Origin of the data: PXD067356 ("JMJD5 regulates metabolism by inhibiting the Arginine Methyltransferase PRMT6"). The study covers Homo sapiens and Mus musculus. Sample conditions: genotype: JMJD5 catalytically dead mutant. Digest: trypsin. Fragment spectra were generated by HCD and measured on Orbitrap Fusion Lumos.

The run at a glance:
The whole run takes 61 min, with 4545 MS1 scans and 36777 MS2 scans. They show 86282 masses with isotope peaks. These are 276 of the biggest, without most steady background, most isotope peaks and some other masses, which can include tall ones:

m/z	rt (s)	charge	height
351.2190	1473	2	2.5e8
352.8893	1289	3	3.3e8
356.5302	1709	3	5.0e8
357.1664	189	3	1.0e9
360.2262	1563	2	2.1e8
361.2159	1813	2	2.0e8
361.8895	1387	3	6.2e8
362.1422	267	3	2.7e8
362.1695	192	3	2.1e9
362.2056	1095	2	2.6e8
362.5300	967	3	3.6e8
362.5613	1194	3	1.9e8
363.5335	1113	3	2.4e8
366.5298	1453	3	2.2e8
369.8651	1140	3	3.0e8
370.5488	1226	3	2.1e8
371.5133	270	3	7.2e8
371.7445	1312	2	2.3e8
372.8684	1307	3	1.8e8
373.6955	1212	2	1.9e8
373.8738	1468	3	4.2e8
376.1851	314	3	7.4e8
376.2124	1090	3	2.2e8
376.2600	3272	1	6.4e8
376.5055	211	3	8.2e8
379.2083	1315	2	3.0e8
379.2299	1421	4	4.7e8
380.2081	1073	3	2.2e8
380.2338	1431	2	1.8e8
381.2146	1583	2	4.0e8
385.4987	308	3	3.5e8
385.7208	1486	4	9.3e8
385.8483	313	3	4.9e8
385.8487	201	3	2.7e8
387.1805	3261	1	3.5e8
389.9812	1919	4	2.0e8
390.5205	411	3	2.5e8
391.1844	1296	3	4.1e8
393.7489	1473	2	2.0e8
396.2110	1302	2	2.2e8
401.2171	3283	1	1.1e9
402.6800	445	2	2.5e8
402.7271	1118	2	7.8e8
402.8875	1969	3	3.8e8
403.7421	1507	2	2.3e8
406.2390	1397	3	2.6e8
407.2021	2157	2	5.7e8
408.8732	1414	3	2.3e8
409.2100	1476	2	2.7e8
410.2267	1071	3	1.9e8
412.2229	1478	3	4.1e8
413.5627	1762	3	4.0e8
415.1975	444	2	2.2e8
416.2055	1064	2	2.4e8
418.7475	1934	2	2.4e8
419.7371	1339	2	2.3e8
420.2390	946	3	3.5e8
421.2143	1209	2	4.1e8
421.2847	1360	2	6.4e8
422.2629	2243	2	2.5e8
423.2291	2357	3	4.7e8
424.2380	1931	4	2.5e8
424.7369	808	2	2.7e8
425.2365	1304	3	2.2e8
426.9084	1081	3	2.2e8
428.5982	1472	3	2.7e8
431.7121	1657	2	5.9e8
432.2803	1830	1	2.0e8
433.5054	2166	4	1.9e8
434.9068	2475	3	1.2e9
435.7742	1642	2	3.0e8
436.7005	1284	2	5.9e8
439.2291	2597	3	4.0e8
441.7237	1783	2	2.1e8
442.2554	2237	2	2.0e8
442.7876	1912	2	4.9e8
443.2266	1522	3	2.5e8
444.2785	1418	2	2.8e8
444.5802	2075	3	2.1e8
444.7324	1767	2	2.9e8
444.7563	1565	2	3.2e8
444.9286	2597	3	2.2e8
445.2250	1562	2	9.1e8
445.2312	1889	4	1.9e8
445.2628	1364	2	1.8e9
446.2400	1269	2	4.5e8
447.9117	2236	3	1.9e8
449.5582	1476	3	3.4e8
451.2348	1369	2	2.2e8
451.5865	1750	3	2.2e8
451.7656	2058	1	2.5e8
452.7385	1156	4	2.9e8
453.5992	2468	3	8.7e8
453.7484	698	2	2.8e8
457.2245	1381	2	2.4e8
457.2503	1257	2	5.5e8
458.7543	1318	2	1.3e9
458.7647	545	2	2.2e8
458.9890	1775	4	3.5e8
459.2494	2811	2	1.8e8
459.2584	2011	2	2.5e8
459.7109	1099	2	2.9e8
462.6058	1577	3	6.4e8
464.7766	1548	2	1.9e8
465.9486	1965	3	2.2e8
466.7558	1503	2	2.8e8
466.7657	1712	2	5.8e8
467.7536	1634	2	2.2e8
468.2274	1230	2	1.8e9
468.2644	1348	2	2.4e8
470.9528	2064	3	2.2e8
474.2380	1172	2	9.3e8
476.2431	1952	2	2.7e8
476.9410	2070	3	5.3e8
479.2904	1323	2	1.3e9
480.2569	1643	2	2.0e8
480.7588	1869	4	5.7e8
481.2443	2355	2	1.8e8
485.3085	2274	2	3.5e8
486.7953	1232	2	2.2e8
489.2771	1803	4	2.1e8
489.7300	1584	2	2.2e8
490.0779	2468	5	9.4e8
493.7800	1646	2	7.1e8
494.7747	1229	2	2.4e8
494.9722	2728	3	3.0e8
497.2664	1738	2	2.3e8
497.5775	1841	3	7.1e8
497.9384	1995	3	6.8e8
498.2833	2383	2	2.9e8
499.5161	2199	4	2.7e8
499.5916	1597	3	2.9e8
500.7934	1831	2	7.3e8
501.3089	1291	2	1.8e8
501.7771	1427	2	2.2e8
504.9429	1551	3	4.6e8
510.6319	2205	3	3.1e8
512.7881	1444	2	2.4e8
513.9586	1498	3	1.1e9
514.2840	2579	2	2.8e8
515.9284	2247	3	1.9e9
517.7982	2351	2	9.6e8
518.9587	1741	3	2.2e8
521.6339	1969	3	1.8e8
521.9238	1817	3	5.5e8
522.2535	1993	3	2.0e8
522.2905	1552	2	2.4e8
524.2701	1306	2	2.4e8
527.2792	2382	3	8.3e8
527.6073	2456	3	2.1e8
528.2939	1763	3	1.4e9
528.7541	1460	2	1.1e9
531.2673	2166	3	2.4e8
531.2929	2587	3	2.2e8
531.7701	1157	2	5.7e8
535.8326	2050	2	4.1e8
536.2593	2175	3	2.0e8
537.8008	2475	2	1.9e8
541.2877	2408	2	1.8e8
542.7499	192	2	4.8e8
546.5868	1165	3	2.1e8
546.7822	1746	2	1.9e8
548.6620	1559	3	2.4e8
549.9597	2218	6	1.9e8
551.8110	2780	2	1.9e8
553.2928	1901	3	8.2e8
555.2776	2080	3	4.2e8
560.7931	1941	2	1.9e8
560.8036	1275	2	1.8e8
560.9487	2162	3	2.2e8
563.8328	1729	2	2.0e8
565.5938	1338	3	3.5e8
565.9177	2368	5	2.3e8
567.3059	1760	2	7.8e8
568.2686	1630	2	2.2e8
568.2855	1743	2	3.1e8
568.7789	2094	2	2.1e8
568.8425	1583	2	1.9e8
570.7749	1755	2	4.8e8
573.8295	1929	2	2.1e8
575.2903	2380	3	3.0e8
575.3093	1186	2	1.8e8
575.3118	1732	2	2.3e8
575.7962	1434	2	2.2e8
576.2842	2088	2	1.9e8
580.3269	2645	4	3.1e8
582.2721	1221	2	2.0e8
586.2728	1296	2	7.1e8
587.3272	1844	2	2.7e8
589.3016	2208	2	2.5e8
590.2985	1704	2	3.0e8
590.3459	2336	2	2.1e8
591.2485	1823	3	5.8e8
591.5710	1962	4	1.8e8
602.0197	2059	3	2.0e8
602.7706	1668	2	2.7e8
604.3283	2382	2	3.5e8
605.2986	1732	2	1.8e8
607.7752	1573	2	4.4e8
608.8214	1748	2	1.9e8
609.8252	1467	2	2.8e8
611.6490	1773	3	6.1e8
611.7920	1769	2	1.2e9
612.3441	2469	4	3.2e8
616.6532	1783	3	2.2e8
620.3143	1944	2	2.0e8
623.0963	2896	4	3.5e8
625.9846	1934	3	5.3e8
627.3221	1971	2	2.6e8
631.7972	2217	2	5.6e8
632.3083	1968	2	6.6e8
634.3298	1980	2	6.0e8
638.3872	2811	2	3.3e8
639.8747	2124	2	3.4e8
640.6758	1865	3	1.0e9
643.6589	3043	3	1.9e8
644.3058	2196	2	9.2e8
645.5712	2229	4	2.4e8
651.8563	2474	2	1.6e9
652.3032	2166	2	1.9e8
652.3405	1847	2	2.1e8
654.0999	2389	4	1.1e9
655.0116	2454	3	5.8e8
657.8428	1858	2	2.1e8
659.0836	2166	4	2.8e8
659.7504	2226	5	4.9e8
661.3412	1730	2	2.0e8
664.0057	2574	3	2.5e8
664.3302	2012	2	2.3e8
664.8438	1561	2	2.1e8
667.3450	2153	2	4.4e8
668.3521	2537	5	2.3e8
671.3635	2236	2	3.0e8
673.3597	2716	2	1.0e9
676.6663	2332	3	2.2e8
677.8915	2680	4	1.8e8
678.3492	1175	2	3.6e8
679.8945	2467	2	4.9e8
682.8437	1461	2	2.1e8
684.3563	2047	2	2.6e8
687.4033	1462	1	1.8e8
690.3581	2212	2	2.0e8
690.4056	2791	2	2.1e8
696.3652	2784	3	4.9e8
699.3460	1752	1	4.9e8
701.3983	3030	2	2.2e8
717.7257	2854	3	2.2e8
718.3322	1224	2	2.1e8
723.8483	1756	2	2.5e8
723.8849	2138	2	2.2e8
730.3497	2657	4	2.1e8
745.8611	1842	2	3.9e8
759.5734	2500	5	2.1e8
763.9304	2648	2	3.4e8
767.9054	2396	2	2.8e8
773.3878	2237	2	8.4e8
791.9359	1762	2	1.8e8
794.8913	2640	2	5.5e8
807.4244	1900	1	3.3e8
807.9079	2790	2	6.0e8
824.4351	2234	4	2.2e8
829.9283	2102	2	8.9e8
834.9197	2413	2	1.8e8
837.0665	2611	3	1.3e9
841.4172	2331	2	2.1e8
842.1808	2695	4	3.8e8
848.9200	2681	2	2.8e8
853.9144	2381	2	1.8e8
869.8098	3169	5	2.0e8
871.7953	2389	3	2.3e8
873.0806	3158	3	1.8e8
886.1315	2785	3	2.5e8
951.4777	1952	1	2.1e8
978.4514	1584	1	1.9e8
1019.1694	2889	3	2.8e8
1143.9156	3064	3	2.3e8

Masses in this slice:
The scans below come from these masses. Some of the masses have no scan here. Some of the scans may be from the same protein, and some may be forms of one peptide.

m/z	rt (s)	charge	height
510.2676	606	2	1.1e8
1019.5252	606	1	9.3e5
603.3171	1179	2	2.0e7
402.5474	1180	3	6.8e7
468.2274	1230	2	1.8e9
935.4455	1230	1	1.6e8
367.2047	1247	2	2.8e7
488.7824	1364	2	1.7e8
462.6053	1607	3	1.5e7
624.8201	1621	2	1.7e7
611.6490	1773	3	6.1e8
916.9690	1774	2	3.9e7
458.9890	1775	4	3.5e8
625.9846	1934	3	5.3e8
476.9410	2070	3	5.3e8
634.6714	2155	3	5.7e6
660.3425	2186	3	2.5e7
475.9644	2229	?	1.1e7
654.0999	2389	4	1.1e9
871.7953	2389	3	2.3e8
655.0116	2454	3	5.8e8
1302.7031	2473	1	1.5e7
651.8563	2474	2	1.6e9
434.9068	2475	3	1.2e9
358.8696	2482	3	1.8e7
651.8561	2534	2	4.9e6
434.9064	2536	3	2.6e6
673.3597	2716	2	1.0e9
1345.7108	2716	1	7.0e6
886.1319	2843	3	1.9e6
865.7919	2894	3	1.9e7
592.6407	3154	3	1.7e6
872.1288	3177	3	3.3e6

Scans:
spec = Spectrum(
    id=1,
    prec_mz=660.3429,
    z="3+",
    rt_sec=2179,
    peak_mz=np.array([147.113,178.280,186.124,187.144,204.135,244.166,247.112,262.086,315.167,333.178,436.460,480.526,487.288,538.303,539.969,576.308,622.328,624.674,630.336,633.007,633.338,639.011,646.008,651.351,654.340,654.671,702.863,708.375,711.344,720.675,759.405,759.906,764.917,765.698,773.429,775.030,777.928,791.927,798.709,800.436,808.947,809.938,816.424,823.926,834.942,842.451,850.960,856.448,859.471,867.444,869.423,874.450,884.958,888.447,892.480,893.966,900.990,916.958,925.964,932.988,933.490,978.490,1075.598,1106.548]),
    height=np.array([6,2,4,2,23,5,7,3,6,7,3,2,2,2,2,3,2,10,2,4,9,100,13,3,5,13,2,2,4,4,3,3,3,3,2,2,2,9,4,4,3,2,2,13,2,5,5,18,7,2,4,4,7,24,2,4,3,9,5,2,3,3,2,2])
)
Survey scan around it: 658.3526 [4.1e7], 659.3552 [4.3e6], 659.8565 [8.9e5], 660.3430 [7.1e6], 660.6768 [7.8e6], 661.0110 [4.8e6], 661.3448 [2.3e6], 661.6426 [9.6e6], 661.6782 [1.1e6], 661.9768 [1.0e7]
Best candidate: [Carbamyl]-AM[Oxidation]TALARFRQAQLEEGK (probable)
Peak annotations:
* 147.113 = y1
* 186.124 = y2-H2O
* 204.135 = y2
* 262.086 = b2
* 315.167 = y3-H2O
* 333.178 = y3
* 622.328 = y16+++
* 639.011 = prec-CH4SO+++
* 654.340 = prec-H2O+++
* 654.671 = prec-NH3+++
* 702.863 = b12++
* 708.375 = y12-NH3++
* 759.405 = b13++
* 759.906 = b13++ isotope
* 764.917 = y13-NH3++
* 773.429 = y13++
* 800.436 = y14-NH3++
* 808.947 = y14++
* 823.926 = b14++
* 850.960 = y15-NH3++
* 859.471 = y15++
* 888.447 = b15++
* 900.990 = y16-CH4SO++
* 916.958 = b16++
* 932.988 = y16++
* 933.490 = y16++ isotope

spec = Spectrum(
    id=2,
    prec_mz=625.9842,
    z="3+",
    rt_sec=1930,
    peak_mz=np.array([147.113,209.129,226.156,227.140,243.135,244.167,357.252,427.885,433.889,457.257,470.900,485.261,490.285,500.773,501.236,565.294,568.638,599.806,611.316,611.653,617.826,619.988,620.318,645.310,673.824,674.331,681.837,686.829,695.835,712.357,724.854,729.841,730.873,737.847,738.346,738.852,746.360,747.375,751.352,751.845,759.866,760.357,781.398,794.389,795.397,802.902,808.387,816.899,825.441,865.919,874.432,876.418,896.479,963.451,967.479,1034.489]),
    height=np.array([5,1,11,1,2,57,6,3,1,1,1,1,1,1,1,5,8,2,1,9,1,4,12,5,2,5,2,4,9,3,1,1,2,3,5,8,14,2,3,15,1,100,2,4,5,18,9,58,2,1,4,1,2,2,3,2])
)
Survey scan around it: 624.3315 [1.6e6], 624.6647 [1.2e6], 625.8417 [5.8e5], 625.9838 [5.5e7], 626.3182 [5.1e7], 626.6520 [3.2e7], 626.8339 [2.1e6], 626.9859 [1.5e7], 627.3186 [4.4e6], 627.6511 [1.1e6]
Best candidate: [Carbamyl]-ERRPFLASEC[Carbamidomethyl]TELPK (uncertain)
Peak annotations:
* 147.113 = y1
* 226.156 = y2-H2O
* 227.140 = y2-NH3
* 243.135 = b3++
* 244.167 = y2
* 357.252 = y3
* 457.257 = b7++
* 485.261 = b3
* 500.773 = b8++
* 565.294 = b9++
* 568.638 = y14+++
* 619.988 = prec-H2O+++
* 620.318 = prec-NH3+++
* 645.310 = b10++
* 686.829 = b11-H2O++
* 695.835 = b11++
* 712.357 = b5-NH3
* 747.375 = y6
* 751.352 = b12-H2O++
* 751.845 = b12-NH3++
* 760.357 = b12++
* 808.387 = b13-NH3++
* 816.899 = b13++
* 825.441 = b6-NH3
* 876.418 = y7
* 896.479 = b7-NH3
* 963.451 = y8
* 1034.489 = y9

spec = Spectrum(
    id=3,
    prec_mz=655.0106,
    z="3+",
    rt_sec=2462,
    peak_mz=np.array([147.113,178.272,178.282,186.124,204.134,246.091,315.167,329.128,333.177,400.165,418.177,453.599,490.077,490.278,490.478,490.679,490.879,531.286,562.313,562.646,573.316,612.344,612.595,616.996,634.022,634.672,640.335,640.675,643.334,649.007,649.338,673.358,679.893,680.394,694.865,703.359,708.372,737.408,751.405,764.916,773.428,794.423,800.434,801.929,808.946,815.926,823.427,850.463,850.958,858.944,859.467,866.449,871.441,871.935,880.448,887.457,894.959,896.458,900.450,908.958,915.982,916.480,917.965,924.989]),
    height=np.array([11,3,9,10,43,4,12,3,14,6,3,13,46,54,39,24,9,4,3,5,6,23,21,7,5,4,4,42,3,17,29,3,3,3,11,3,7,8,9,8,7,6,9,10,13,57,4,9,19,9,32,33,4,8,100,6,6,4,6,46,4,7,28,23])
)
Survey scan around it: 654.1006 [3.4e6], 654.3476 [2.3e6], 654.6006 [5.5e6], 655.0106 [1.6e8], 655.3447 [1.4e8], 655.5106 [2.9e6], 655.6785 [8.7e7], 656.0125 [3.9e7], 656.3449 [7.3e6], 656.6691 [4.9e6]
Compared with scan 1, this peptide measures about 16.00 Da lighter. Recurring here: that scan's y1, y2, y3, y13++, y14++ and y15++. Moved by the same mass, divided by the ion's charge: that scan's b2 to 246.091, b12++ to 694.865, b13++ to 751.405, b14++ to 815.926, b15++ to 880.448.
Best candidate: [Carbamyl]-AMTALARFRQAQLEEGK (favoured)
Peak annotations:
* 147.113 = y1
* 186.124 = y2-H2O
* 204.134 = y2
* 246.091 = b2
* 315.167 = y3-H2O
* 329.128 = b3-H2O
* 333.177 = y3
* 400.165 = b4-H2O
* 418.177 = b4
* 531.286 = b9++
* 573.316 = y15+++
* 616.996 = y16+++
* 649.007 = prec-H2O+++
* 649.338 = prec-NH3+++
* 694.865 = b12++
* 703.359 = y6
* 708.372 = y12-NH3++
* 751.405 = b13++
* 764.916 = y13-NH3++
* 773.428 = y13++
* 800.434 = y14-NH3++
* 808.946 = y14++
* 815.926 = b14++
* 850.463 = y15-H2O++
* 850.958 = y15-NH3++
* 859.467 = y15++
* 871.441 = b15-H2O++
* 871.935 = b15-NH3++
* 880.448 = b15++
* 887.457 = b8-H2O
* 900.450 = b16-NH3++
* 908.958 = b16++
* 915.982 = y16-H2O++
* 916.480 = y16-NH3++
* 924.989 = y16++

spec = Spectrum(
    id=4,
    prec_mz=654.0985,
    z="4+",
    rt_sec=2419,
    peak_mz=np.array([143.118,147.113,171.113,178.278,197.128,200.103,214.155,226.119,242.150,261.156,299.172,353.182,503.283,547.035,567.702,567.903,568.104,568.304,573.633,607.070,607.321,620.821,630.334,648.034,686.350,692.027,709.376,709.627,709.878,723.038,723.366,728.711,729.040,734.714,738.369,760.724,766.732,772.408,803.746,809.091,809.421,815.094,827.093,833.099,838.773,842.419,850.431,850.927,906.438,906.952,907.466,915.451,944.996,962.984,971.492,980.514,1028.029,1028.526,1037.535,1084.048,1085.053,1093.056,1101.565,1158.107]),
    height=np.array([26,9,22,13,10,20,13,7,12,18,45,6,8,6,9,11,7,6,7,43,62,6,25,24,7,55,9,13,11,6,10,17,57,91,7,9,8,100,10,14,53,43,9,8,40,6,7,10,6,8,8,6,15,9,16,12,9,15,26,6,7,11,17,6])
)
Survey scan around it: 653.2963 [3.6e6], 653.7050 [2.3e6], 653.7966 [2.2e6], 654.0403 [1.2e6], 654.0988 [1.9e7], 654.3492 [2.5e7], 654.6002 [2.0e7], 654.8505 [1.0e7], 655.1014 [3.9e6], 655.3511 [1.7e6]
Best candidate: VAQIQNAGLGEFRIRDLNDEINK (secure)
Peak annotations:
* 143.118 = a2
* 147.113 = y1
* 171.113 = b2
* 200.103 = AQ internal
* 214.155 = QI-CO internal
* 242.150 = QI internal
* 261.156 = y2
* 299.172 = b3
* 503.283 = y4
* 573.633 = y14+++
* 630.334 = y16+++
* 692.027 = y18+++
* 734.714 = y19+++
* 772.408 = y20+++
* 815.094 = y21+++
* 838.773 = y22+++
* 944.996 = y16++
* 980.514 = y17++
* 1028.526 = y18-H2O++
* 1037.535 = y18++
* 1093.056 = y19-NH3++
* 1101.565 = y19++
* 1158.107 = y20++

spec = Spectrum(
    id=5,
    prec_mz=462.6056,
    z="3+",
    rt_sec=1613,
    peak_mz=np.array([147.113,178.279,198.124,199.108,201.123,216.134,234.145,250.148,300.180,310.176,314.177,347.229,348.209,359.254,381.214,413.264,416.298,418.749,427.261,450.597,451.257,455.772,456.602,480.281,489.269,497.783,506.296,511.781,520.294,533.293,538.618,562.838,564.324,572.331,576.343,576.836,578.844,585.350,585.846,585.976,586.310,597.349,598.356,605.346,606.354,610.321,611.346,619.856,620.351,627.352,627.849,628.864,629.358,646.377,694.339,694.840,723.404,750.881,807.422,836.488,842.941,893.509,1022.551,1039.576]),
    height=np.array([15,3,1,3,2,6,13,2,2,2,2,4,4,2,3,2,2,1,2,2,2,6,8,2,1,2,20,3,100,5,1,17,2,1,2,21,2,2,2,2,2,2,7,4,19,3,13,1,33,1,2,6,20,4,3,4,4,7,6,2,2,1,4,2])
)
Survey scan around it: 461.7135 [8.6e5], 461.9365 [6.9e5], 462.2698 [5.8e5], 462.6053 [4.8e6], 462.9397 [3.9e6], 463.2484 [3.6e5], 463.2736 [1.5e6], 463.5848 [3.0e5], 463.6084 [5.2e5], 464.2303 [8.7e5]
Best candidate: WRRQIIGEISK (secure)
Peak annotations:
* 147.113 = y1
* 201.123 = IS internal
* 216.134 = y2-H2O
* 234.145 = y2
* 250.148 = b3++
* 314.177 = b4++
* 347.229 = y3
* 418.749 = b6-NH3++
* 427.261 = b6++
* 455.772 = b7++
* 456.602 = prec-H2O+++
* 511.781 = b8-NH3++
* 520.294 = b8++
* 533.293 = y5
* 576.836 = b9++
* 610.321 = b4-NH3
* 611.346 = b10-H2O++
* 620.351 = b10++
* 627.352 = b4
* 646.377 = y6
* 723.404 = b5-NH3
* 836.488 = b6-NH3
* 893.509 = b7-NH3
* 1022.551 = b8-NH3
* 1039.576 = b8

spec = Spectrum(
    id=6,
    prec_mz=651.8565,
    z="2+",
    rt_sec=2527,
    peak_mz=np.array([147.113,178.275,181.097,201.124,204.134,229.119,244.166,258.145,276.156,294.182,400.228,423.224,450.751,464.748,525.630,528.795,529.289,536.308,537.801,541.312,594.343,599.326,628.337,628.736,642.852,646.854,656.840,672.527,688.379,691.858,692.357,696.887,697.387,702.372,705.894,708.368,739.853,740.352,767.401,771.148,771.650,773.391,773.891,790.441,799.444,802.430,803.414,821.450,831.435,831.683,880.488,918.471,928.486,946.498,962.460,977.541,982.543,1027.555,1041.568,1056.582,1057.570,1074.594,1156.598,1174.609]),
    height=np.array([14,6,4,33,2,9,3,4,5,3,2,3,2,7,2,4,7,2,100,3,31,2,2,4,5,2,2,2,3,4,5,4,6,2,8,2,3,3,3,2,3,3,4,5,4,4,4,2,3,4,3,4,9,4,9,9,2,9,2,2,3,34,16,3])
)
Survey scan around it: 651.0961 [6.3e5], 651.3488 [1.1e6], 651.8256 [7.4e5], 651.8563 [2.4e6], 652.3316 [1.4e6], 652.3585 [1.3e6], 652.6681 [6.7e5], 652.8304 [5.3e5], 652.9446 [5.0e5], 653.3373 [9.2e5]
Best candidate: DLPGVRELFEK (secure)
Peak annotations:
* 147.113 = y1
* 201.124 = a2
* 229.119 = b2
* 258.145 = y2-H2O
* 276.156 = y2
* 423.224 = y3
* 528.795 = y9-H2O++
* 529.289 = y9-NH3++
* 536.308 = y4
* 537.801 = y9++
* 594.343 = y10++
* 642.852 = prec-H2O++
* 767.401 = b7
* 821.450 = y6
* 880.488 = b8
* 977.541 = y8
* 1027.555 = b9
* 1056.582 = y9-H2O
* 1057.570 = y9-NH3
* 1074.594 = y9
* 1156.598 = b10

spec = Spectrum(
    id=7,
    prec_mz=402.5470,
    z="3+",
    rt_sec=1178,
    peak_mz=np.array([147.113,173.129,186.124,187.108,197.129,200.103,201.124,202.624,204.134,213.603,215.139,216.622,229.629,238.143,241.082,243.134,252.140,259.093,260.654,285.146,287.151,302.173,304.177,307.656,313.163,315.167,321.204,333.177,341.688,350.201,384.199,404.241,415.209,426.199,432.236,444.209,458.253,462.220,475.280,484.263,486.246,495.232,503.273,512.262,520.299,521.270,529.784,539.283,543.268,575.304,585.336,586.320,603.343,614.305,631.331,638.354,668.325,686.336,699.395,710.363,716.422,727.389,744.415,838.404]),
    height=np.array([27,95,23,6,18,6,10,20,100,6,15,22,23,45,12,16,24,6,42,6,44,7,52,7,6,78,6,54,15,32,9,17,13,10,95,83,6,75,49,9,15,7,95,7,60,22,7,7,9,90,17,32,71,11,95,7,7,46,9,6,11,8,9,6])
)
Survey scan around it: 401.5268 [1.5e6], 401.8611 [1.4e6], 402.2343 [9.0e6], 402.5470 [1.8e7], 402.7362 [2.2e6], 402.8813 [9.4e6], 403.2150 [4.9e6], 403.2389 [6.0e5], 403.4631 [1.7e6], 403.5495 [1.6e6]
Against scan 1, the neutral mass is about 773.39 Da lighter. Shared peaks include scan 1's y1, y2 and y3.
Best candidate: FRQAQLEEGK (secure)
Peak annotations:
* 147.113 = y1
* 186.124 = y2-H2O
* 187.108 = y2-NH3
* 200.103 = QA internal
* 204.134 = y2
* 216.622 = b3++
* 241.082 = EE-H2O internal
* 243.134 = b4-H2O++
* 252.140 = b4++
* 259.093 = EE internal
* 287.151 = b2-NH3
* 304.177 = b2
* 307.656 = b5-NH3++
* 315.167 = y3-H2O
* 333.177 = y3
* 404.241 = a3
* 415.209 = b3-NH3
* 432.236 = b3
* 444.209 = y4-H2O
* 462.220 = y4
* 475.280 = a4
* 484.263 = RQAQ internal
* 486.246 = b4-NH3
* 503.273 = b4
* 521.270 = y9-NH3++
* 529.784 = y9++
* 575.304 = y5
* 614.305 = b5-NH3
* 631.331 = b5
* 686.336 = y6-NH3
* 716.422 = a6
* 727.389 = b6-NH3
* 744.415 = b6

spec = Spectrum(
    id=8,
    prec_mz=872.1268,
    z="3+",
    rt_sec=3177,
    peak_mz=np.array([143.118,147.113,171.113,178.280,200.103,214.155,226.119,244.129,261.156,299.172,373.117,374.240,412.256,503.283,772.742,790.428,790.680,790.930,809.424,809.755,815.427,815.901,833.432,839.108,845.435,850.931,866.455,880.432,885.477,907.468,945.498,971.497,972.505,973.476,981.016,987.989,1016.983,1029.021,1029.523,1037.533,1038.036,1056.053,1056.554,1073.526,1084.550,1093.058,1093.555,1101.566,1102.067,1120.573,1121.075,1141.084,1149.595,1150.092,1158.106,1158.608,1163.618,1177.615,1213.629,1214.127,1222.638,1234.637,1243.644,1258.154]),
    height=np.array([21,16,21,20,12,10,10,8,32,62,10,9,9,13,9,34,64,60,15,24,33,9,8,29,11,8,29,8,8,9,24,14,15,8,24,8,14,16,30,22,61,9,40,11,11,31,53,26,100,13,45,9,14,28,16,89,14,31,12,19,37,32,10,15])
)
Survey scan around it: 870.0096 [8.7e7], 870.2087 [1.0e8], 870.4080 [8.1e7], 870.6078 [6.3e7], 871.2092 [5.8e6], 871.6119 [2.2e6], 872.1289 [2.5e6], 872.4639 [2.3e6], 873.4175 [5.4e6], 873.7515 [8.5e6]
Best candidate: VAQIQNAGLGEFRIRDLN[Deamidated]DEINK (outside chance)
Peak annotations:
* 143.118 = a2
* 147.113 = y1
* 171.113 = b2
* 200.103 = AQ internal
* 244.129 = y2-NH3
* 261.156 = y2
* 299.172 = b3
* 374.240 = y3
* 412.256 = b4
* 503.283 = y4
* 772.742 = y20+++
* 815.427 = y21+++
* 839.108 = y22+++
* 866.455 = prec-NH3+++
* 945.498 = y16++
* 972.505 = y17-NH3++
* 981.016 = y17++
* 1029.021 = y18-H2O++
* 1029.523 = y18-NH3++
* 1038.036 = y18++
* 1056.554 = b19++
* 1093.058 = y19-H2O++
* 1093.555 = y19-NH3++
* 1102.067 = y19++
* 1121.075 = b20++
* 1149.595 = y20-H2O++
* 1150.092 = y20-NH3++
* 1158.608 = y20++
* 1177.615 = b21++
* 1213.629 = y10-NH3
* 1214.127 = y21-NH3++
* 1222.638 = y21++
* 1234.637 = b22++
* 1258.154 = y22++

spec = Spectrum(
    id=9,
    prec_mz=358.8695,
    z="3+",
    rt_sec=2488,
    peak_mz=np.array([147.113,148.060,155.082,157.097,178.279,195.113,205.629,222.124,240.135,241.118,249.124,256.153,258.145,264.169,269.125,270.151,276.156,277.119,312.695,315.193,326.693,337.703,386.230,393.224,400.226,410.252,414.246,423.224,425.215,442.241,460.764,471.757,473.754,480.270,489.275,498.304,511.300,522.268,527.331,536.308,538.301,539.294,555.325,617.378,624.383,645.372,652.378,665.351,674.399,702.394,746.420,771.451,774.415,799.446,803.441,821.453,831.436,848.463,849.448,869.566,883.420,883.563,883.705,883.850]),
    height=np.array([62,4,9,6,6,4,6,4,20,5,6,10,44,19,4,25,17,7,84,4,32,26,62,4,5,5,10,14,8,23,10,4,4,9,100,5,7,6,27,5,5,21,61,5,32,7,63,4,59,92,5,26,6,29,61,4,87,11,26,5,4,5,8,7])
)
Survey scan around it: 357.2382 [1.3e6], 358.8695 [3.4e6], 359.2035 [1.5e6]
Relative to scan 6, the neutral mass is about 228.11 Da lighter. The peaks in common include scan 6's y1, y2, y3, y4 and y6. Moved by the same mass: scan 6's b7 to 539.294 (b5 here), b8 to 652.378 (b6 here), b9 to 799.446 (b7 here).
Best candidate: PGVRELFEK (secure)
Peak annotations:
* 147.113 = y1
* 155.082 = b2
* 205.629 = b4++
* 258.145 = y2-H2O
* 270.151 = b5++
* 276.156 = y2
* 326.693 = b6++
* 393.224 = b4-NH3
* 400.226 = b7++
* 410.252 = b4
* 423.224 = y3
* 442.241 = GVRE internal
* 460.764 = y7++
* 480.270 = y8-H2O++
* 489.275 = y8++
* 498.304 = VREL internal
* 511.300 = a5
* 522.268 = b5-NH3
* 536.308 = y4
* 539.294 = b5
* 624.383 = a6
* 652.378 = b6
* 665.351 = y5
* 771.451 = a7
* 799.446 = b7
* 803.441 = y6-H2O
* 821.453 = y6

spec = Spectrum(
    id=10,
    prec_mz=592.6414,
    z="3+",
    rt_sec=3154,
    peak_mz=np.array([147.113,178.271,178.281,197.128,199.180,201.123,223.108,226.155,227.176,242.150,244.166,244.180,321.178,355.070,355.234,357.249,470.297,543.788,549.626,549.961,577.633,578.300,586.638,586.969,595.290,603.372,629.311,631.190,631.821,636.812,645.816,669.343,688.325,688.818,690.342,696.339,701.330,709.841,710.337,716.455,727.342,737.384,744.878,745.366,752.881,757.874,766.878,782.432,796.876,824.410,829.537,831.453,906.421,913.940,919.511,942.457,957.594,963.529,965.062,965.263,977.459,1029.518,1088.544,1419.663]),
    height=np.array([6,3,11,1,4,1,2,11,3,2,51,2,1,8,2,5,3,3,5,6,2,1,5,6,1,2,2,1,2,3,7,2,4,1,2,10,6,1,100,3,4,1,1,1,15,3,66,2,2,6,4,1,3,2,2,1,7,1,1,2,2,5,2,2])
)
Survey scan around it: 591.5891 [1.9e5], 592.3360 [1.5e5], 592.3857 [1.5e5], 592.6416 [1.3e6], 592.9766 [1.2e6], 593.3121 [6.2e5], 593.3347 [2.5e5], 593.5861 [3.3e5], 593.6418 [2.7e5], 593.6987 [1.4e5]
Best candidate: ERRPFLASECTELPK (secure)
Peak annotations:
* 147.113 = y1
* 226.155 = y2-H2O
* 244.166 = y2
* 357.249 = y3
* 543.788 = b9++
* 549.626 = y14+++
* 549.961 = y14+++ isotope
* 586.638 = prec-H2O+++
* 586.969 = prec-NH3+++
* 595.290 = b10++
* 636.812 = b11-H2O++
* 645.816 = b11++
* 669.343 = b5-NH3
* 690.342 = y6
* 701.330 = b12-H2O++
* 710.337 = b12++
* 757.874 = b13-H2O++
* 766.878 = b13++
* 782.432 = b6-NH3
* 906.421 = y8
* 977.459 = y9
* 1419.663 = b12

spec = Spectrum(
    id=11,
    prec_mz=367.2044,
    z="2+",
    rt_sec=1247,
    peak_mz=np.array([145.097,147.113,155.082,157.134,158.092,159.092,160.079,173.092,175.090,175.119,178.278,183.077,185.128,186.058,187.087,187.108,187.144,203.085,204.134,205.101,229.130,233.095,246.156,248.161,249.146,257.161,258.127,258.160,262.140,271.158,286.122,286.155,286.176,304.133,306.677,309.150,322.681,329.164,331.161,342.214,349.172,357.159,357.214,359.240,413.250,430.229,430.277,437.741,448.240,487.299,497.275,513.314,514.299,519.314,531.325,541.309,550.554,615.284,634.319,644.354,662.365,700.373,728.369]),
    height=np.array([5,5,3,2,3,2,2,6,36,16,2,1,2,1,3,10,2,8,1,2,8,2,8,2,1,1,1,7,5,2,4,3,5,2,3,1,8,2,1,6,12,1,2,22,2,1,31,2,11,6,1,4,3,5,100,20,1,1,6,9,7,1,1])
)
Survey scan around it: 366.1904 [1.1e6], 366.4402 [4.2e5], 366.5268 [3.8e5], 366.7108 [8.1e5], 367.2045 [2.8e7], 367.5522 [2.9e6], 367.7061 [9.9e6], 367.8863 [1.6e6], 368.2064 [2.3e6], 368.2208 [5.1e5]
Best candidate: AMTALAR (secure)
Peak annotations:
* 145.097 = TA-CO internal
* 155.082 = TA-H2O internal
* 157.134 = AL-CO internal
* 158.092 = y1-NH3
* 173.092 = TA internal
* 175.090 = a2
* 175.119 = y1
* 185.128 = AL internal
* 203.085 = b2
* 205.101 = MT-CO internal
* 229.130 = y2-NH3
* 233.095 = MT internal
* 246.156 = y2
* 257.161 = y5-H2O++
* 286.122 = b3-H2O
* 286.176 = TAL internal
* 304.133 = b3
* 322.681 = y6-H2O++
* 342.214 = y3-NH3
* 357.159 = b4-H2O
* 357.214 = TALA internal
* 359.240 = y3
* 413.250 = y4-NH3
* 430.277 = y4
* 513.314 = y5-H2O
* 514.299 = y5-NH3
* 531.325 = y5
* 644.354 = y6-H2O
* 662.365 = y6

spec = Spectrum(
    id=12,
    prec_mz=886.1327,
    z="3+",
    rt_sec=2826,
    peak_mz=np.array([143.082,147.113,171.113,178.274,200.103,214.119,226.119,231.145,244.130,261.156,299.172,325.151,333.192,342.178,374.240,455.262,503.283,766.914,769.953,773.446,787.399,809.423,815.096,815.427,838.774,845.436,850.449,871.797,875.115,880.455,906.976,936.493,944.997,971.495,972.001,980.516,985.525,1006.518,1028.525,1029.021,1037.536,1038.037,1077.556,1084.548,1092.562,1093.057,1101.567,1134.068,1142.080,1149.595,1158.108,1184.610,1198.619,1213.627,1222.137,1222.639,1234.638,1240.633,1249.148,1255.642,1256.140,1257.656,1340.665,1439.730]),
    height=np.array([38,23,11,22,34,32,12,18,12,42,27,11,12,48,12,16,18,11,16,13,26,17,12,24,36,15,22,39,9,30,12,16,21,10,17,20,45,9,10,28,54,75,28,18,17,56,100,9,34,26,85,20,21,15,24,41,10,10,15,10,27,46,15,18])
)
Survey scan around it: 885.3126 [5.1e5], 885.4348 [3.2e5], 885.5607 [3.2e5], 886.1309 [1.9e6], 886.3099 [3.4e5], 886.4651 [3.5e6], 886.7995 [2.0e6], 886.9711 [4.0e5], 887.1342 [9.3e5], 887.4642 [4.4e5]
Compared with scan 4, this peptide measures about 43.01 Da heavier. The peaks in common include scan 4's y4, y16++, y17++, y18++, y19++, y20++, y21+++ and y22+++. Moved by the same mass: that scan's b2 to 214.119, b3 to 342.178.
Best candidate: [Carbamyl]-VAQIQNAGLGEFRIRDLNDEINK (probable)
Peak annotations:
* 143.082 = b1
* 147.113 = y1
* 171.113 = GL internal
* 200.103 = AQ internal
* 214.119 = b2
* 244.130 = y2-NH3
* 261.156 = y2
* 299.172 = AGLG internal
* 325.151 = b3-NH3
* 342.178 = b3
* 374.240 = y3
* 455.262 = b4
* 503.283 = y4
* 766.914 = y12++
* 815.096 = y21+++
* 815.427 = y21+++ isotope
* 838.774 = y22+++
* 845.436 = y7
* 880.455 = prec-NH3+++
* 944.997 = y16++
* 972.001 = y17-NH3++
* 980.516 = y17++
* 1028.525 = y18-H2O++
* 1029.021 = y18-NH3++
* 1037.536 = y18++
* 1038.037 = y18++ isotope
* 1077.556 = b19++
* 1092.562 = y19-H2O++
* 1093.057 = y19-NH3++
* 1101.567 = y19++
* 1142.080 = b20++
* 1149.595 = y20-NH3++
* 1158.108 = y20++
* 1198.619 = b21++
* 1213.627 = y21-NH3++
* 1222.137 = y21++
* 1222.639 = y21++ isotope
* 1249.148 = y22-NH3++
* 1255.642 = b22++
* 1256.140 = b22++ isotope
* 1257.656 = y22++

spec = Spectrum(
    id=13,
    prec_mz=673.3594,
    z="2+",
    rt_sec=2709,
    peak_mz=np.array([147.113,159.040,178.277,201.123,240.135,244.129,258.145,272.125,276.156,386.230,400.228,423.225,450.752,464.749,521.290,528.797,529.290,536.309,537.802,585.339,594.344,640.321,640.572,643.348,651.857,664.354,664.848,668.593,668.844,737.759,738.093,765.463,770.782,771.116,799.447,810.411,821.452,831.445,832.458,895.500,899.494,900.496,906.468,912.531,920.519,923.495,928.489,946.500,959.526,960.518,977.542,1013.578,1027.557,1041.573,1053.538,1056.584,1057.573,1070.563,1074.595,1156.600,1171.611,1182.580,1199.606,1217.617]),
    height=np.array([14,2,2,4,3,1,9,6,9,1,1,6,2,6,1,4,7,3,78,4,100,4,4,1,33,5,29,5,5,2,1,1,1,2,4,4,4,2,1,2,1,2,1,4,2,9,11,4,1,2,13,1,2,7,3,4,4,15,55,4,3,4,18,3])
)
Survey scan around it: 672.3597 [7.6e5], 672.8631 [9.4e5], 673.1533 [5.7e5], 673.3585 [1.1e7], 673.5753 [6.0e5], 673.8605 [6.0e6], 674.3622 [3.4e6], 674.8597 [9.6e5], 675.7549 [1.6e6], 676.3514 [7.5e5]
Relative to scan 6, the neutral mass is about 43.01 Da heavier. Shared peaks include that scan's y2, y3, y4, y6, y8, y9, y9++ and y10++. Moved by the same mass: that scan's b2 to 272.125, b7 to 810.411, b8 to 923.495, b9 to 1070.563, b10 to 1199.606.
Best candidate: [Carbamyl]-DLPGVRELFEK (probable)
Peak annotations:
* 147.113 = y1
* 159.040 = b1
* 244.129 = a2
* 258.145 = y2-H2O
* 272.125 = b2
* 276.156 = y2
* 423.225 = y3
* 528.797 = y9-H2O++
* 529.290 = y9-NH3++
* 536.309 = y4
* 537.802 = y9++
* 585.339 = y10-H2O++
* 594.344 = y10++
* 664.354 = prec-H2O++
* 664.848 = prec-NH3++
* 810.411 = b7
* 821.452 = y6
* 895.500 = a8
* 906.468 = b8-NH3
* 920.519 = y7
* 923.495 = b8
* 959.526 = y8-H2O
* 960.518 = y8-NH3
* 977.542 = y8
* 1053.538 = b9-NH3
* 1056.584 = y9-H2O
* 1057.573 = y9-NH3
* 1070.563 = b9
* 1074.595 = y9
* 1171.611 = a10
* 1182.580 = b10-NH3
* 1199.606 = b10

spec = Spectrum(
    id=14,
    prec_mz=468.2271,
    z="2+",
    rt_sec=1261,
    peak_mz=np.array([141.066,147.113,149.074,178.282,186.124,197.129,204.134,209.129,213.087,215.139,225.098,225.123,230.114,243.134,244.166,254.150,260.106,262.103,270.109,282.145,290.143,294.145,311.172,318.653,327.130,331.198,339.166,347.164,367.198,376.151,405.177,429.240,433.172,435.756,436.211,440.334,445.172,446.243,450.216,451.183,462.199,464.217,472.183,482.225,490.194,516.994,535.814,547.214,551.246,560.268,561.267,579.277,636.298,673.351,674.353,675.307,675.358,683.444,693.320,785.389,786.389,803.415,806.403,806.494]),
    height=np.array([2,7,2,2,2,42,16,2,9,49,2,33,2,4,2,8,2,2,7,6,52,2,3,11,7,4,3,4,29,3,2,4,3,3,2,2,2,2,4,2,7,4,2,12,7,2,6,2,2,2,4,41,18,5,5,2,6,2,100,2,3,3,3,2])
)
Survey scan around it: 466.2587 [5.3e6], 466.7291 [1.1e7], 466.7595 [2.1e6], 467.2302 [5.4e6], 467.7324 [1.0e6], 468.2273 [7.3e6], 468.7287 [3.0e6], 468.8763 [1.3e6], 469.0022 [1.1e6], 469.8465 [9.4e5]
Best candidate: ELGGPDYGK (secure)
Peak annotations:
* 147.113 = y1
* 186.124 = y2-H2O
* 204.134 = y2
* 213.087 = PD internal
* 215.139 = a2
* 225.123 = b2-H2O
* 243.134 = b2
* 270.109 = GPD internal
* 282.145 = b3-H2O
* 290.143 = y5++
* 318.653 = y6++
* 327.130 = GGPD internal
* 339.166 = b4-H2O
* 347.164 = y7++
* 367.198 = y3
* 376.151 = PDY internal
* 433.172 = GPDY internal
* 464.217 = y4-H2O
* 482.225 = y4
* 551.246 = b6-H2O
* 561.267 = y5-H2O
* 579.277 = y5
* 636.298 = y6
* 675.307 = y7-H2O
* 693.320 = y7
* 806.403 = y8

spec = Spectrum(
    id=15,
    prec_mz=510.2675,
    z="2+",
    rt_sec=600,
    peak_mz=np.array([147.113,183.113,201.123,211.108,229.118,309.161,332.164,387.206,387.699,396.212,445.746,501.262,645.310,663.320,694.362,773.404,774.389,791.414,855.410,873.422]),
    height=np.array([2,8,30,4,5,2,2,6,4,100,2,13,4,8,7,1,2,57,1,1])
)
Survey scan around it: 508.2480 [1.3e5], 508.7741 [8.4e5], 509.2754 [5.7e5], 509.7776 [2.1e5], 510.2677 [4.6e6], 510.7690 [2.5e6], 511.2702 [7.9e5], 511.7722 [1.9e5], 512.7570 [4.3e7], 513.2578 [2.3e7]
Best candidate: EVPGNRGYK (secure)
Peak annotations:
* 147.113 = y1
* 201.123 = a2
* 211.108 = b2-H2O
* 229.118 = b2
* 387.699 = y7-NH3++
* 396.212 = y7++
* 445.746 = y8++
* 501.262 = prec-H2O++
* 645.310 = PGNRGY internal
* 694.362 = y6
* 774.389 = y7-NH3
* 791.414 = y7
* 855.410 = b8-H2O
* 873.422 = b8

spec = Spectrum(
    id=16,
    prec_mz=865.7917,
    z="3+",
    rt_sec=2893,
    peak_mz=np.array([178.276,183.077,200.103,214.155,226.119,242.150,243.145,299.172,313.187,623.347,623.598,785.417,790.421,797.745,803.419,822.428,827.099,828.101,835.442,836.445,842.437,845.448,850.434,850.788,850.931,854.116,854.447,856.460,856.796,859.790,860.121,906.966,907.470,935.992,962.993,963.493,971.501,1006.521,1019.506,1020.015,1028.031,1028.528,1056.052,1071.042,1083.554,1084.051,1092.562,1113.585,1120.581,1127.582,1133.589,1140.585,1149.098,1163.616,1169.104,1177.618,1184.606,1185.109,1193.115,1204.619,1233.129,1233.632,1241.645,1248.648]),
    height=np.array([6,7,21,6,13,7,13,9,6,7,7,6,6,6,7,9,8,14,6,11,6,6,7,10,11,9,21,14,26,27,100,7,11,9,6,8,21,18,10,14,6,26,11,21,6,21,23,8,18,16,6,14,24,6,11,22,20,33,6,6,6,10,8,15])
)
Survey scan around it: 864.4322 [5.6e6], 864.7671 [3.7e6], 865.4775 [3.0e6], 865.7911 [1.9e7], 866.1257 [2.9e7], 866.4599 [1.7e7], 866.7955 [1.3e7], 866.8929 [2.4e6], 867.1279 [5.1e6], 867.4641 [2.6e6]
Best candidate: unknown

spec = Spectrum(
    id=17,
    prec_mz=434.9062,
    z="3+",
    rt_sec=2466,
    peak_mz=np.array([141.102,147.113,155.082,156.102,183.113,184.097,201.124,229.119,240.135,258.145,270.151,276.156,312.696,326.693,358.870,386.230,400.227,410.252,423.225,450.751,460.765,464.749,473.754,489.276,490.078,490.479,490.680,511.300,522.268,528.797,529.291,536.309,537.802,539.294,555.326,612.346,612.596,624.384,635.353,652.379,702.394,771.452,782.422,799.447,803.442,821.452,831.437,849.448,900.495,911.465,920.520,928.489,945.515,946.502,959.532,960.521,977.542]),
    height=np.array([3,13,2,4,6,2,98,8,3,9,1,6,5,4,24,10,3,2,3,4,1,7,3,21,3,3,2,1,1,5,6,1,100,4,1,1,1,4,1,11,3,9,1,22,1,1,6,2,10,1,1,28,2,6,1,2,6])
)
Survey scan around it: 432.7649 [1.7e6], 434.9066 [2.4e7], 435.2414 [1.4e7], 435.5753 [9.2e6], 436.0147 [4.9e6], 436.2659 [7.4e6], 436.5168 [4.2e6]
The same neutral mass as scan 6, in a different charge state. The peaks in common include scan 6's b2, y1, y2, y3, y4, y6, y8 and y9++.
Best candidate: DLPGVRELFEK (secure)
Peak annotations:
* 147.113 = y1
* 155.082 = PG internal
* 201.124 = a2
* 229.119 = b2
* 258.145 = y2-H2O
* 276.156 = y2
* 358.870 = y9+++
* 410.252 = PGVR internal
* 423.225 = y3
* 460.765 = y7++
* 489.276 = y8++
* 528.797 = y9-H2O++
* 529.291 = y9-NH3++
* 536.309 = y4
* 537.802 = y9++
* 539.294 = PGVRE internal
* 652.379 = PGVREL internal
* 803.442 = y6-H2O
* 821.452 = y6
* 920.520 = y7
* 959.532 = y8-H2O
* 960.521 = y8-NH3
* 977.542 = y8

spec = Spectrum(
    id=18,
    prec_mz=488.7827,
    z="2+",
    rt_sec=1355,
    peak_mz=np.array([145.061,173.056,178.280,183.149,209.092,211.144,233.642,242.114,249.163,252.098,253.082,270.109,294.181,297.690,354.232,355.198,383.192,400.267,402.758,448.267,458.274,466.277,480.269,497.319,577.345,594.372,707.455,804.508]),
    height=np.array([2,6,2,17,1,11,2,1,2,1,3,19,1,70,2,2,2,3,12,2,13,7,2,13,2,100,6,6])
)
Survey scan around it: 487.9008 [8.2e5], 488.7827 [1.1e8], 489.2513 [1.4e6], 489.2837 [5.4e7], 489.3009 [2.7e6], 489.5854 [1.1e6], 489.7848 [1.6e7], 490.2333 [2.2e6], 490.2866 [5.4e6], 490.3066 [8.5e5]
Best candidate: [Carbamyl]-EPLPPPRK (probable)
Peak annotations:
* 145.061 = a1
* 173.056 = b1
* 183.149 = PL-CO internal
* 211.144 = PL internal
* 242.114 = a2
* 249.163 = y4++
* 252.098 = b2-H2O
* 270.109 = b2
* 297.690 = y5++
* 354.232 = y6++
* 355.198 = a3
* 383.192 = b3
* 400.267 = y3
* 402.758 = y7++
* 448.267 = PPPR internal
* 480.269 = prec-NH3++
* 497.319 = y4
* 577.345 = y5-NH3
* 594.372 = y5
* 707.455 = y6
* 804.508 = y7

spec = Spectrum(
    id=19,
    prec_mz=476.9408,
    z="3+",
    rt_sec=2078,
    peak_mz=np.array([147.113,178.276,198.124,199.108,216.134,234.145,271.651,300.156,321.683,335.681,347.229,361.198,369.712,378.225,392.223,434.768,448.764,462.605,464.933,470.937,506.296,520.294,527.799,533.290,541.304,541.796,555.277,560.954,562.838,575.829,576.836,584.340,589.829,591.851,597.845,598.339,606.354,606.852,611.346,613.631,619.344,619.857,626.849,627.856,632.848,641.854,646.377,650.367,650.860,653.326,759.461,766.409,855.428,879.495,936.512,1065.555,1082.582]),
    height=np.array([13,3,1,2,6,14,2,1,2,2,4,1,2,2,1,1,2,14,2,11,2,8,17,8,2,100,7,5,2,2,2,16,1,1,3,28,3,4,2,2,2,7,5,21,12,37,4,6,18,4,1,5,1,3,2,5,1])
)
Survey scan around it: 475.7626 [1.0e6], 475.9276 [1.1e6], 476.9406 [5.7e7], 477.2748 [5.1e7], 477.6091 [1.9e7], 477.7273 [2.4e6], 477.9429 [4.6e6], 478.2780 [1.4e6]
Against scan 5, the neutral mass is about 43.01 Da heavier. The peaks in common include that scan's y1, y2, y3, y5 and y6. Shifted by that mass, divided by the ion's charge: that scan's b3++ to 271.651, b4++ to 335.681, b6++ to 448.764, b8 to 1082.582, b8++ to 541.796.
Best candidate: [Carbamyl]-WRRQIIGEISK (uncertain)
Peak annotations:
* 147.113 = y1
* 216.134 = y2-H2O
* 234.145 = y2
* 271.651 = b3++
* 300.156 = IGE internal
* 335.681 = b4++
* 347.229 = y3
* 392.223 = b5++
* 448.764 = b6++
* 470.937 = prec-H2O+++
* 533.290 = y5
* 541.796 = b8++
* 589.829 = b9-NH3++
* 591.851 = y10-NH3++
* 598.339 = b9++
* 632.848 = b10-H2O++
* 641.854 = b10++
* 646.377 = y6
* 653.326 = b4-NH3
* 759.461 = y7
* 766.409 = b5-NH3
* 879.495 = b6-NH3
* 936.512 = b7-NH3
* 1065.555 = b8-NH3
* 1082.582 = b8

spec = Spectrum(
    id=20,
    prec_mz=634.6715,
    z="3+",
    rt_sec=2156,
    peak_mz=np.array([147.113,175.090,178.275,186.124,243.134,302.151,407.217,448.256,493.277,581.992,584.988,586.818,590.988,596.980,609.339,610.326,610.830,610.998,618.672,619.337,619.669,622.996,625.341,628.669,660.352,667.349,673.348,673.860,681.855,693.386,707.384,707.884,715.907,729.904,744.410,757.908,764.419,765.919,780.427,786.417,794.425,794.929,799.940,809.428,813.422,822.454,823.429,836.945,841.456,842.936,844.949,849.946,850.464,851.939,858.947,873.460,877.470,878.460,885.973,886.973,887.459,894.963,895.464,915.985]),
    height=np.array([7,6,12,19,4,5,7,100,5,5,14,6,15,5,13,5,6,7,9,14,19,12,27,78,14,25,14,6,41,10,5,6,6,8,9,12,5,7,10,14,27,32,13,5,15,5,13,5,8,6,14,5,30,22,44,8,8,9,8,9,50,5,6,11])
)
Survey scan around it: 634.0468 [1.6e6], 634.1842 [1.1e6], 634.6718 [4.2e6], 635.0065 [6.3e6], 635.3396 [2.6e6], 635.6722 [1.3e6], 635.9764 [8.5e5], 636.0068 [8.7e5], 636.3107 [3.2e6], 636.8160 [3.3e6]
Best candidate: no confident match

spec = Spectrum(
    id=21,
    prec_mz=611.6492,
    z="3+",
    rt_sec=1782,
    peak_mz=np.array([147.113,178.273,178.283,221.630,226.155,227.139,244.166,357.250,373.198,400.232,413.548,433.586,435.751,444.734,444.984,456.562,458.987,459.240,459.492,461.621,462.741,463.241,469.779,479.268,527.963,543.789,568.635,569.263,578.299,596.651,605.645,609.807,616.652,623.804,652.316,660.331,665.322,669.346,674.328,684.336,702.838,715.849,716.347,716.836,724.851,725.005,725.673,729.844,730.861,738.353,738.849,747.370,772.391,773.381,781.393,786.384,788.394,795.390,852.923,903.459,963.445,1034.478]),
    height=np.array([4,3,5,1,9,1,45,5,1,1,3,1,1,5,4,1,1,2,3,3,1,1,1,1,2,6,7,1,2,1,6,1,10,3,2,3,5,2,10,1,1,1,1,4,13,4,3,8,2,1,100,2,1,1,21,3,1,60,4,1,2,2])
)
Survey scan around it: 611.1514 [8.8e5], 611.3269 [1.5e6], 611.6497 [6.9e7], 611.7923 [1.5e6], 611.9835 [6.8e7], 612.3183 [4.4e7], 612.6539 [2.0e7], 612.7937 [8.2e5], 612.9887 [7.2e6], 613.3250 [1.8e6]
Compared with scan 10, the neutral mass is about 57.02 Da heavier. Shared peaks include scan 10's b9++, y1, y2 and y3. Shifted by that mass, divided by the ion's charge: that scan's b10++ to 623.804, b11++ to 674.328, b12++ to 738.849, b13++ to 795.390, y6 to 747.370.
Best candidate: ERRPFLASEC[Carbamidomethyl]TELPK (secure)
Peak annotations:
* 147.113 = y1
* 221.630 = b3++
* 226.155 = y2-H2O
* 227.139 = y2-NH3
* 244.166 = y2
* 357.250 = y3
* 400.232 = b6++
* 435.751 = b7++
* 479.268 = b8++
* 543.789 = b9++
* 568.635 = y14+++
* 605.645 = prec-H2O+++
* 623.804 = b10++
* 665.322 = b11-H2O++
* 669.346 = b5-NH3
* 674.328 = b11++
* 729.844 = b12-H2O++
* 738.849 = b12++
* 747.370 = y6
* 786.384 = b13-H2O++
* 795.390 = b13++
* 963.445 = y8
* 1034.478 = y9

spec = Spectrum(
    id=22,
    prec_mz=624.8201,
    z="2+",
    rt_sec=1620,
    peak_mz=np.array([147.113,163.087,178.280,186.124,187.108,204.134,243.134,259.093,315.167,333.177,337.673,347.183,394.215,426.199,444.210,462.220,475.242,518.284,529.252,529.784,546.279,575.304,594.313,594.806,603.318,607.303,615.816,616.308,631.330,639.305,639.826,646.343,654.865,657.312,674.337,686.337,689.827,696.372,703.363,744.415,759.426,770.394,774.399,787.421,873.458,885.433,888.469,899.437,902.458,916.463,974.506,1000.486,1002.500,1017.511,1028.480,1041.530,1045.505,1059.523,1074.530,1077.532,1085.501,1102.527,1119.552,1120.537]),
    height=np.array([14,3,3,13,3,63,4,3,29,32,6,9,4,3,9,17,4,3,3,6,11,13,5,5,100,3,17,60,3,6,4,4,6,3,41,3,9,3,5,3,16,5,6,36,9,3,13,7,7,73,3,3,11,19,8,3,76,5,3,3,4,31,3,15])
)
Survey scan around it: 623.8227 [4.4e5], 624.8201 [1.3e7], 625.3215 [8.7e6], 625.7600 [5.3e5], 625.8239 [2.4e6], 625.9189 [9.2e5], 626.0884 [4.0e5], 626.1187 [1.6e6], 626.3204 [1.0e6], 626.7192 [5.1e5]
Against scan 7, the neutral mass is about 43.01 Da heavier. Shared peaks include scan 7's y1, y2, y3, y4, y5 and y9++. Shifted by that mass: scan 7's b2 to 347.183, b3 to 475.242, b4 to 546.279, b5 to 674.337, b6 to 787.421.
Best candidate: [Carbamyl]-FRQAQLEEGK (probable)
Peak annotations:
* 147.113 = y1
* 163.087 = a1
* 186.124 = y2-H2O
* 187.108 = y2-NH3
* 204.134 = y2
* 243.134 = LE internal
* 259.093 = EE internal
* 315.167 = y3-H2O
* 333.177 = y3
* 337.673 = b5++
* 347.183 = b2
* 394.215 = b6++
* 444.210 = y4-H2O
* 462.220 = y4
* 475.242 = b3
* 518.284 = a4
* 529.252 = b4-NH3
* 529.784 = y9++
* 546.279 = b4
* 575.304 = y5
* 615.816 = prec-H2O++
* 616.308 = prec-NH3++
* 646.343 = a5
* 657.312 = b5-NH3
* 674.337 = b5
* 686.337 = y6-NH3
* 703.363 = y6
* 759.426 = a6
* 770.394 = b6-NH3
* 774.399 = y7
* 787.421 = b6
* 885.433 = y8-NH3
* 888.469 = a7
* 899.437 = b7-NH3
* 902.458 = y8
* 916.463 = b7
* 1017.511 = a8
* 1028.480 = b8-NH3
* 1041.530 = y9-NH3
* 1045.505 = b8
* 1074.530 = a9
* 1085.501 = b9-NH3
* 1102.527 = b9

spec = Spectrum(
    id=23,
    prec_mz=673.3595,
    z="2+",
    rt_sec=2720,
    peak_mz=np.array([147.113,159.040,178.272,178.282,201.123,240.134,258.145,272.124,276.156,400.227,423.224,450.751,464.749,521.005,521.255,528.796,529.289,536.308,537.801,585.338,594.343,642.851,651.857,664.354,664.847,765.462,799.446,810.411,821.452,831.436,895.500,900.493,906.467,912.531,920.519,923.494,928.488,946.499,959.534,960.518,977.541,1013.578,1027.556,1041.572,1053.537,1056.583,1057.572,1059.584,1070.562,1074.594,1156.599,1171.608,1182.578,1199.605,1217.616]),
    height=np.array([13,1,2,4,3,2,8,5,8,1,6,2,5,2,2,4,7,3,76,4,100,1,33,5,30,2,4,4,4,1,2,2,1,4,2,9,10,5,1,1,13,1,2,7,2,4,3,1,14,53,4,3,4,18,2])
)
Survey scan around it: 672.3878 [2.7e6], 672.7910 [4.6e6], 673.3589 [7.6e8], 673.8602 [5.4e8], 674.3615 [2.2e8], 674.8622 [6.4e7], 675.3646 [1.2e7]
Same precursor as scan 13 and at about the same time. Shared peaks include that scan's y3, y4, y6, y7, y8, y9, y9++ and y10++.
Best candidate: [Carbamyl]-DLPGVRELFEK (probable)
Peak annotations:
* 147.113 = y1
* 159.040 = b1
* 258.145 = y2-H2O
* 272.124 = b2
* 276.156 = y2
* 423.224 = y3
* 528.796 = y9-H2O++
* 529.289 = y9-NH3++
* 536.308 = y4
* 537.801 = y9++
* 585.338 = y10-H2O++
* 594.343 = y10++
* 664.354 = prec-H2O++
* 664.847 = prec-NH3++
* 810.411 = b7
* 821.452 = y6
* 895.500 = a8
* 906.467 = b8-NH3
* 920.519 = y7
* 923.494 = b8
* 959.534 = y8-H2O
* 960.518 = y8-NH3
* 977.541 = y8
* 1053.537 = b9-NH3
* 1056.583 = y9-H2O
* 1057.572 = y9-NH3
* 1070.562 = b9
* 1074.594 = y9
* 1171.608 = a10
* 1182.578 = b10-NH3
* 1199.605 = b10

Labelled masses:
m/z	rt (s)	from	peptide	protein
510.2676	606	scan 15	EVPGNRGYK	ISY1
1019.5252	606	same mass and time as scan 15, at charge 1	EVPGNRGYK	ISY1
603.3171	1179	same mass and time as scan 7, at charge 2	FRQAQLEEGK	ISY1
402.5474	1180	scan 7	FRQAQLEEGK	ISY1
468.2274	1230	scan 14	ELGGPDYGK	ISY1
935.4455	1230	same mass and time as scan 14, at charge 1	ELGGPDYGK	ISY1
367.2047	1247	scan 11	AMTALAR	ISY1
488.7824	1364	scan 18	[Carbamyl]-EPLPPPRK	ISY1
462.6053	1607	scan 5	WRRQIIGEISK	ISY1
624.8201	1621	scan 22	[Carbamyl]-FRQAQLEEGK	ISY1
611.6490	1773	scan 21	ERRPFLASEC[Carbamidomethyl]TELPK	ISY1
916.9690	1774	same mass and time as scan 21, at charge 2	ERRPFLASEC[Carbamidomethyl]TELPK	ISY1
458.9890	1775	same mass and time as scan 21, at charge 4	ERRPFLASEC[Carbamidomethyl]TELPK	ISY1
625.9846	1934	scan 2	[Carbamyl]-ERRPFLASEC[Carbamidomethyl]TELPK (uncertain)	ISY1, if the peptide is right
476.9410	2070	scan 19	[Carbamyl]-WRRQIIGEISK (uncertain)	ISY1, if the peptide is right
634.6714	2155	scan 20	unknown	-
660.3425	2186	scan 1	[Carbamyl]-AM[Oxidation]TALARFRQAQLEEGK	ISY1
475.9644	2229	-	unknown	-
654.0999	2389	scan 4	VAQIQNAGLGEFRIRDLNDEINK	ISY1
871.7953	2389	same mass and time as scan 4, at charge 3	VAQIQNAGLGEFRIRDLNDEINK	ISY1
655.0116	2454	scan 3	[Carbamyl]-AMTALARFRQAQLEEGK (uncertain)	ISY1, if the peptide is right
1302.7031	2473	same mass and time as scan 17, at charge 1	DLPGVRELFEK	ISY1
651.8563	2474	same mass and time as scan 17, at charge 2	DLPGVRELFEK	ISY1
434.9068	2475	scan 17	DLPGVRELFEK	ISY1
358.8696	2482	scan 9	PGVRELFEK	ISY1
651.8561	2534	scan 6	DLPGVRELFEK	ISY1
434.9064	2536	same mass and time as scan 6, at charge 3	DLPGVRELFEK	ISY1
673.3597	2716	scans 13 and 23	[Carbamyl]-DLPGVRELFEK	ISY1
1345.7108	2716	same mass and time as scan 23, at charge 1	[Carbamyl]-DLPGVRELFEK	ISY1
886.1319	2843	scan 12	[Carbamyl]-VAQIQNAGLGEFRIRDLNDEINK	ISY1
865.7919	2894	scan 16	unknown	-
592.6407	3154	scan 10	ERRPFLASECTELPK	ISY1
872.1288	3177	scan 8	VAQIQNAGLGEFRIRDLN[Deamidated]DEINK (only a guess)	ISY1, if the peptide is right

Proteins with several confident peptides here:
- Scans 1, 4, 5, 6, 7, 9, 10, 11, 12, 13, 14, 15, 17, 18, 21, 22 and 23: 11 peptides of Pre-mRNA-splicing factor ISY1 homolog (ISY1, Q9ULR0). These scans cover residues 8-24, 27-41, 45-55, 57-79, 93-101, 113-121 and 128-146 of its 285 residues. Scans 2, 3, 8 and 19 may belong here too.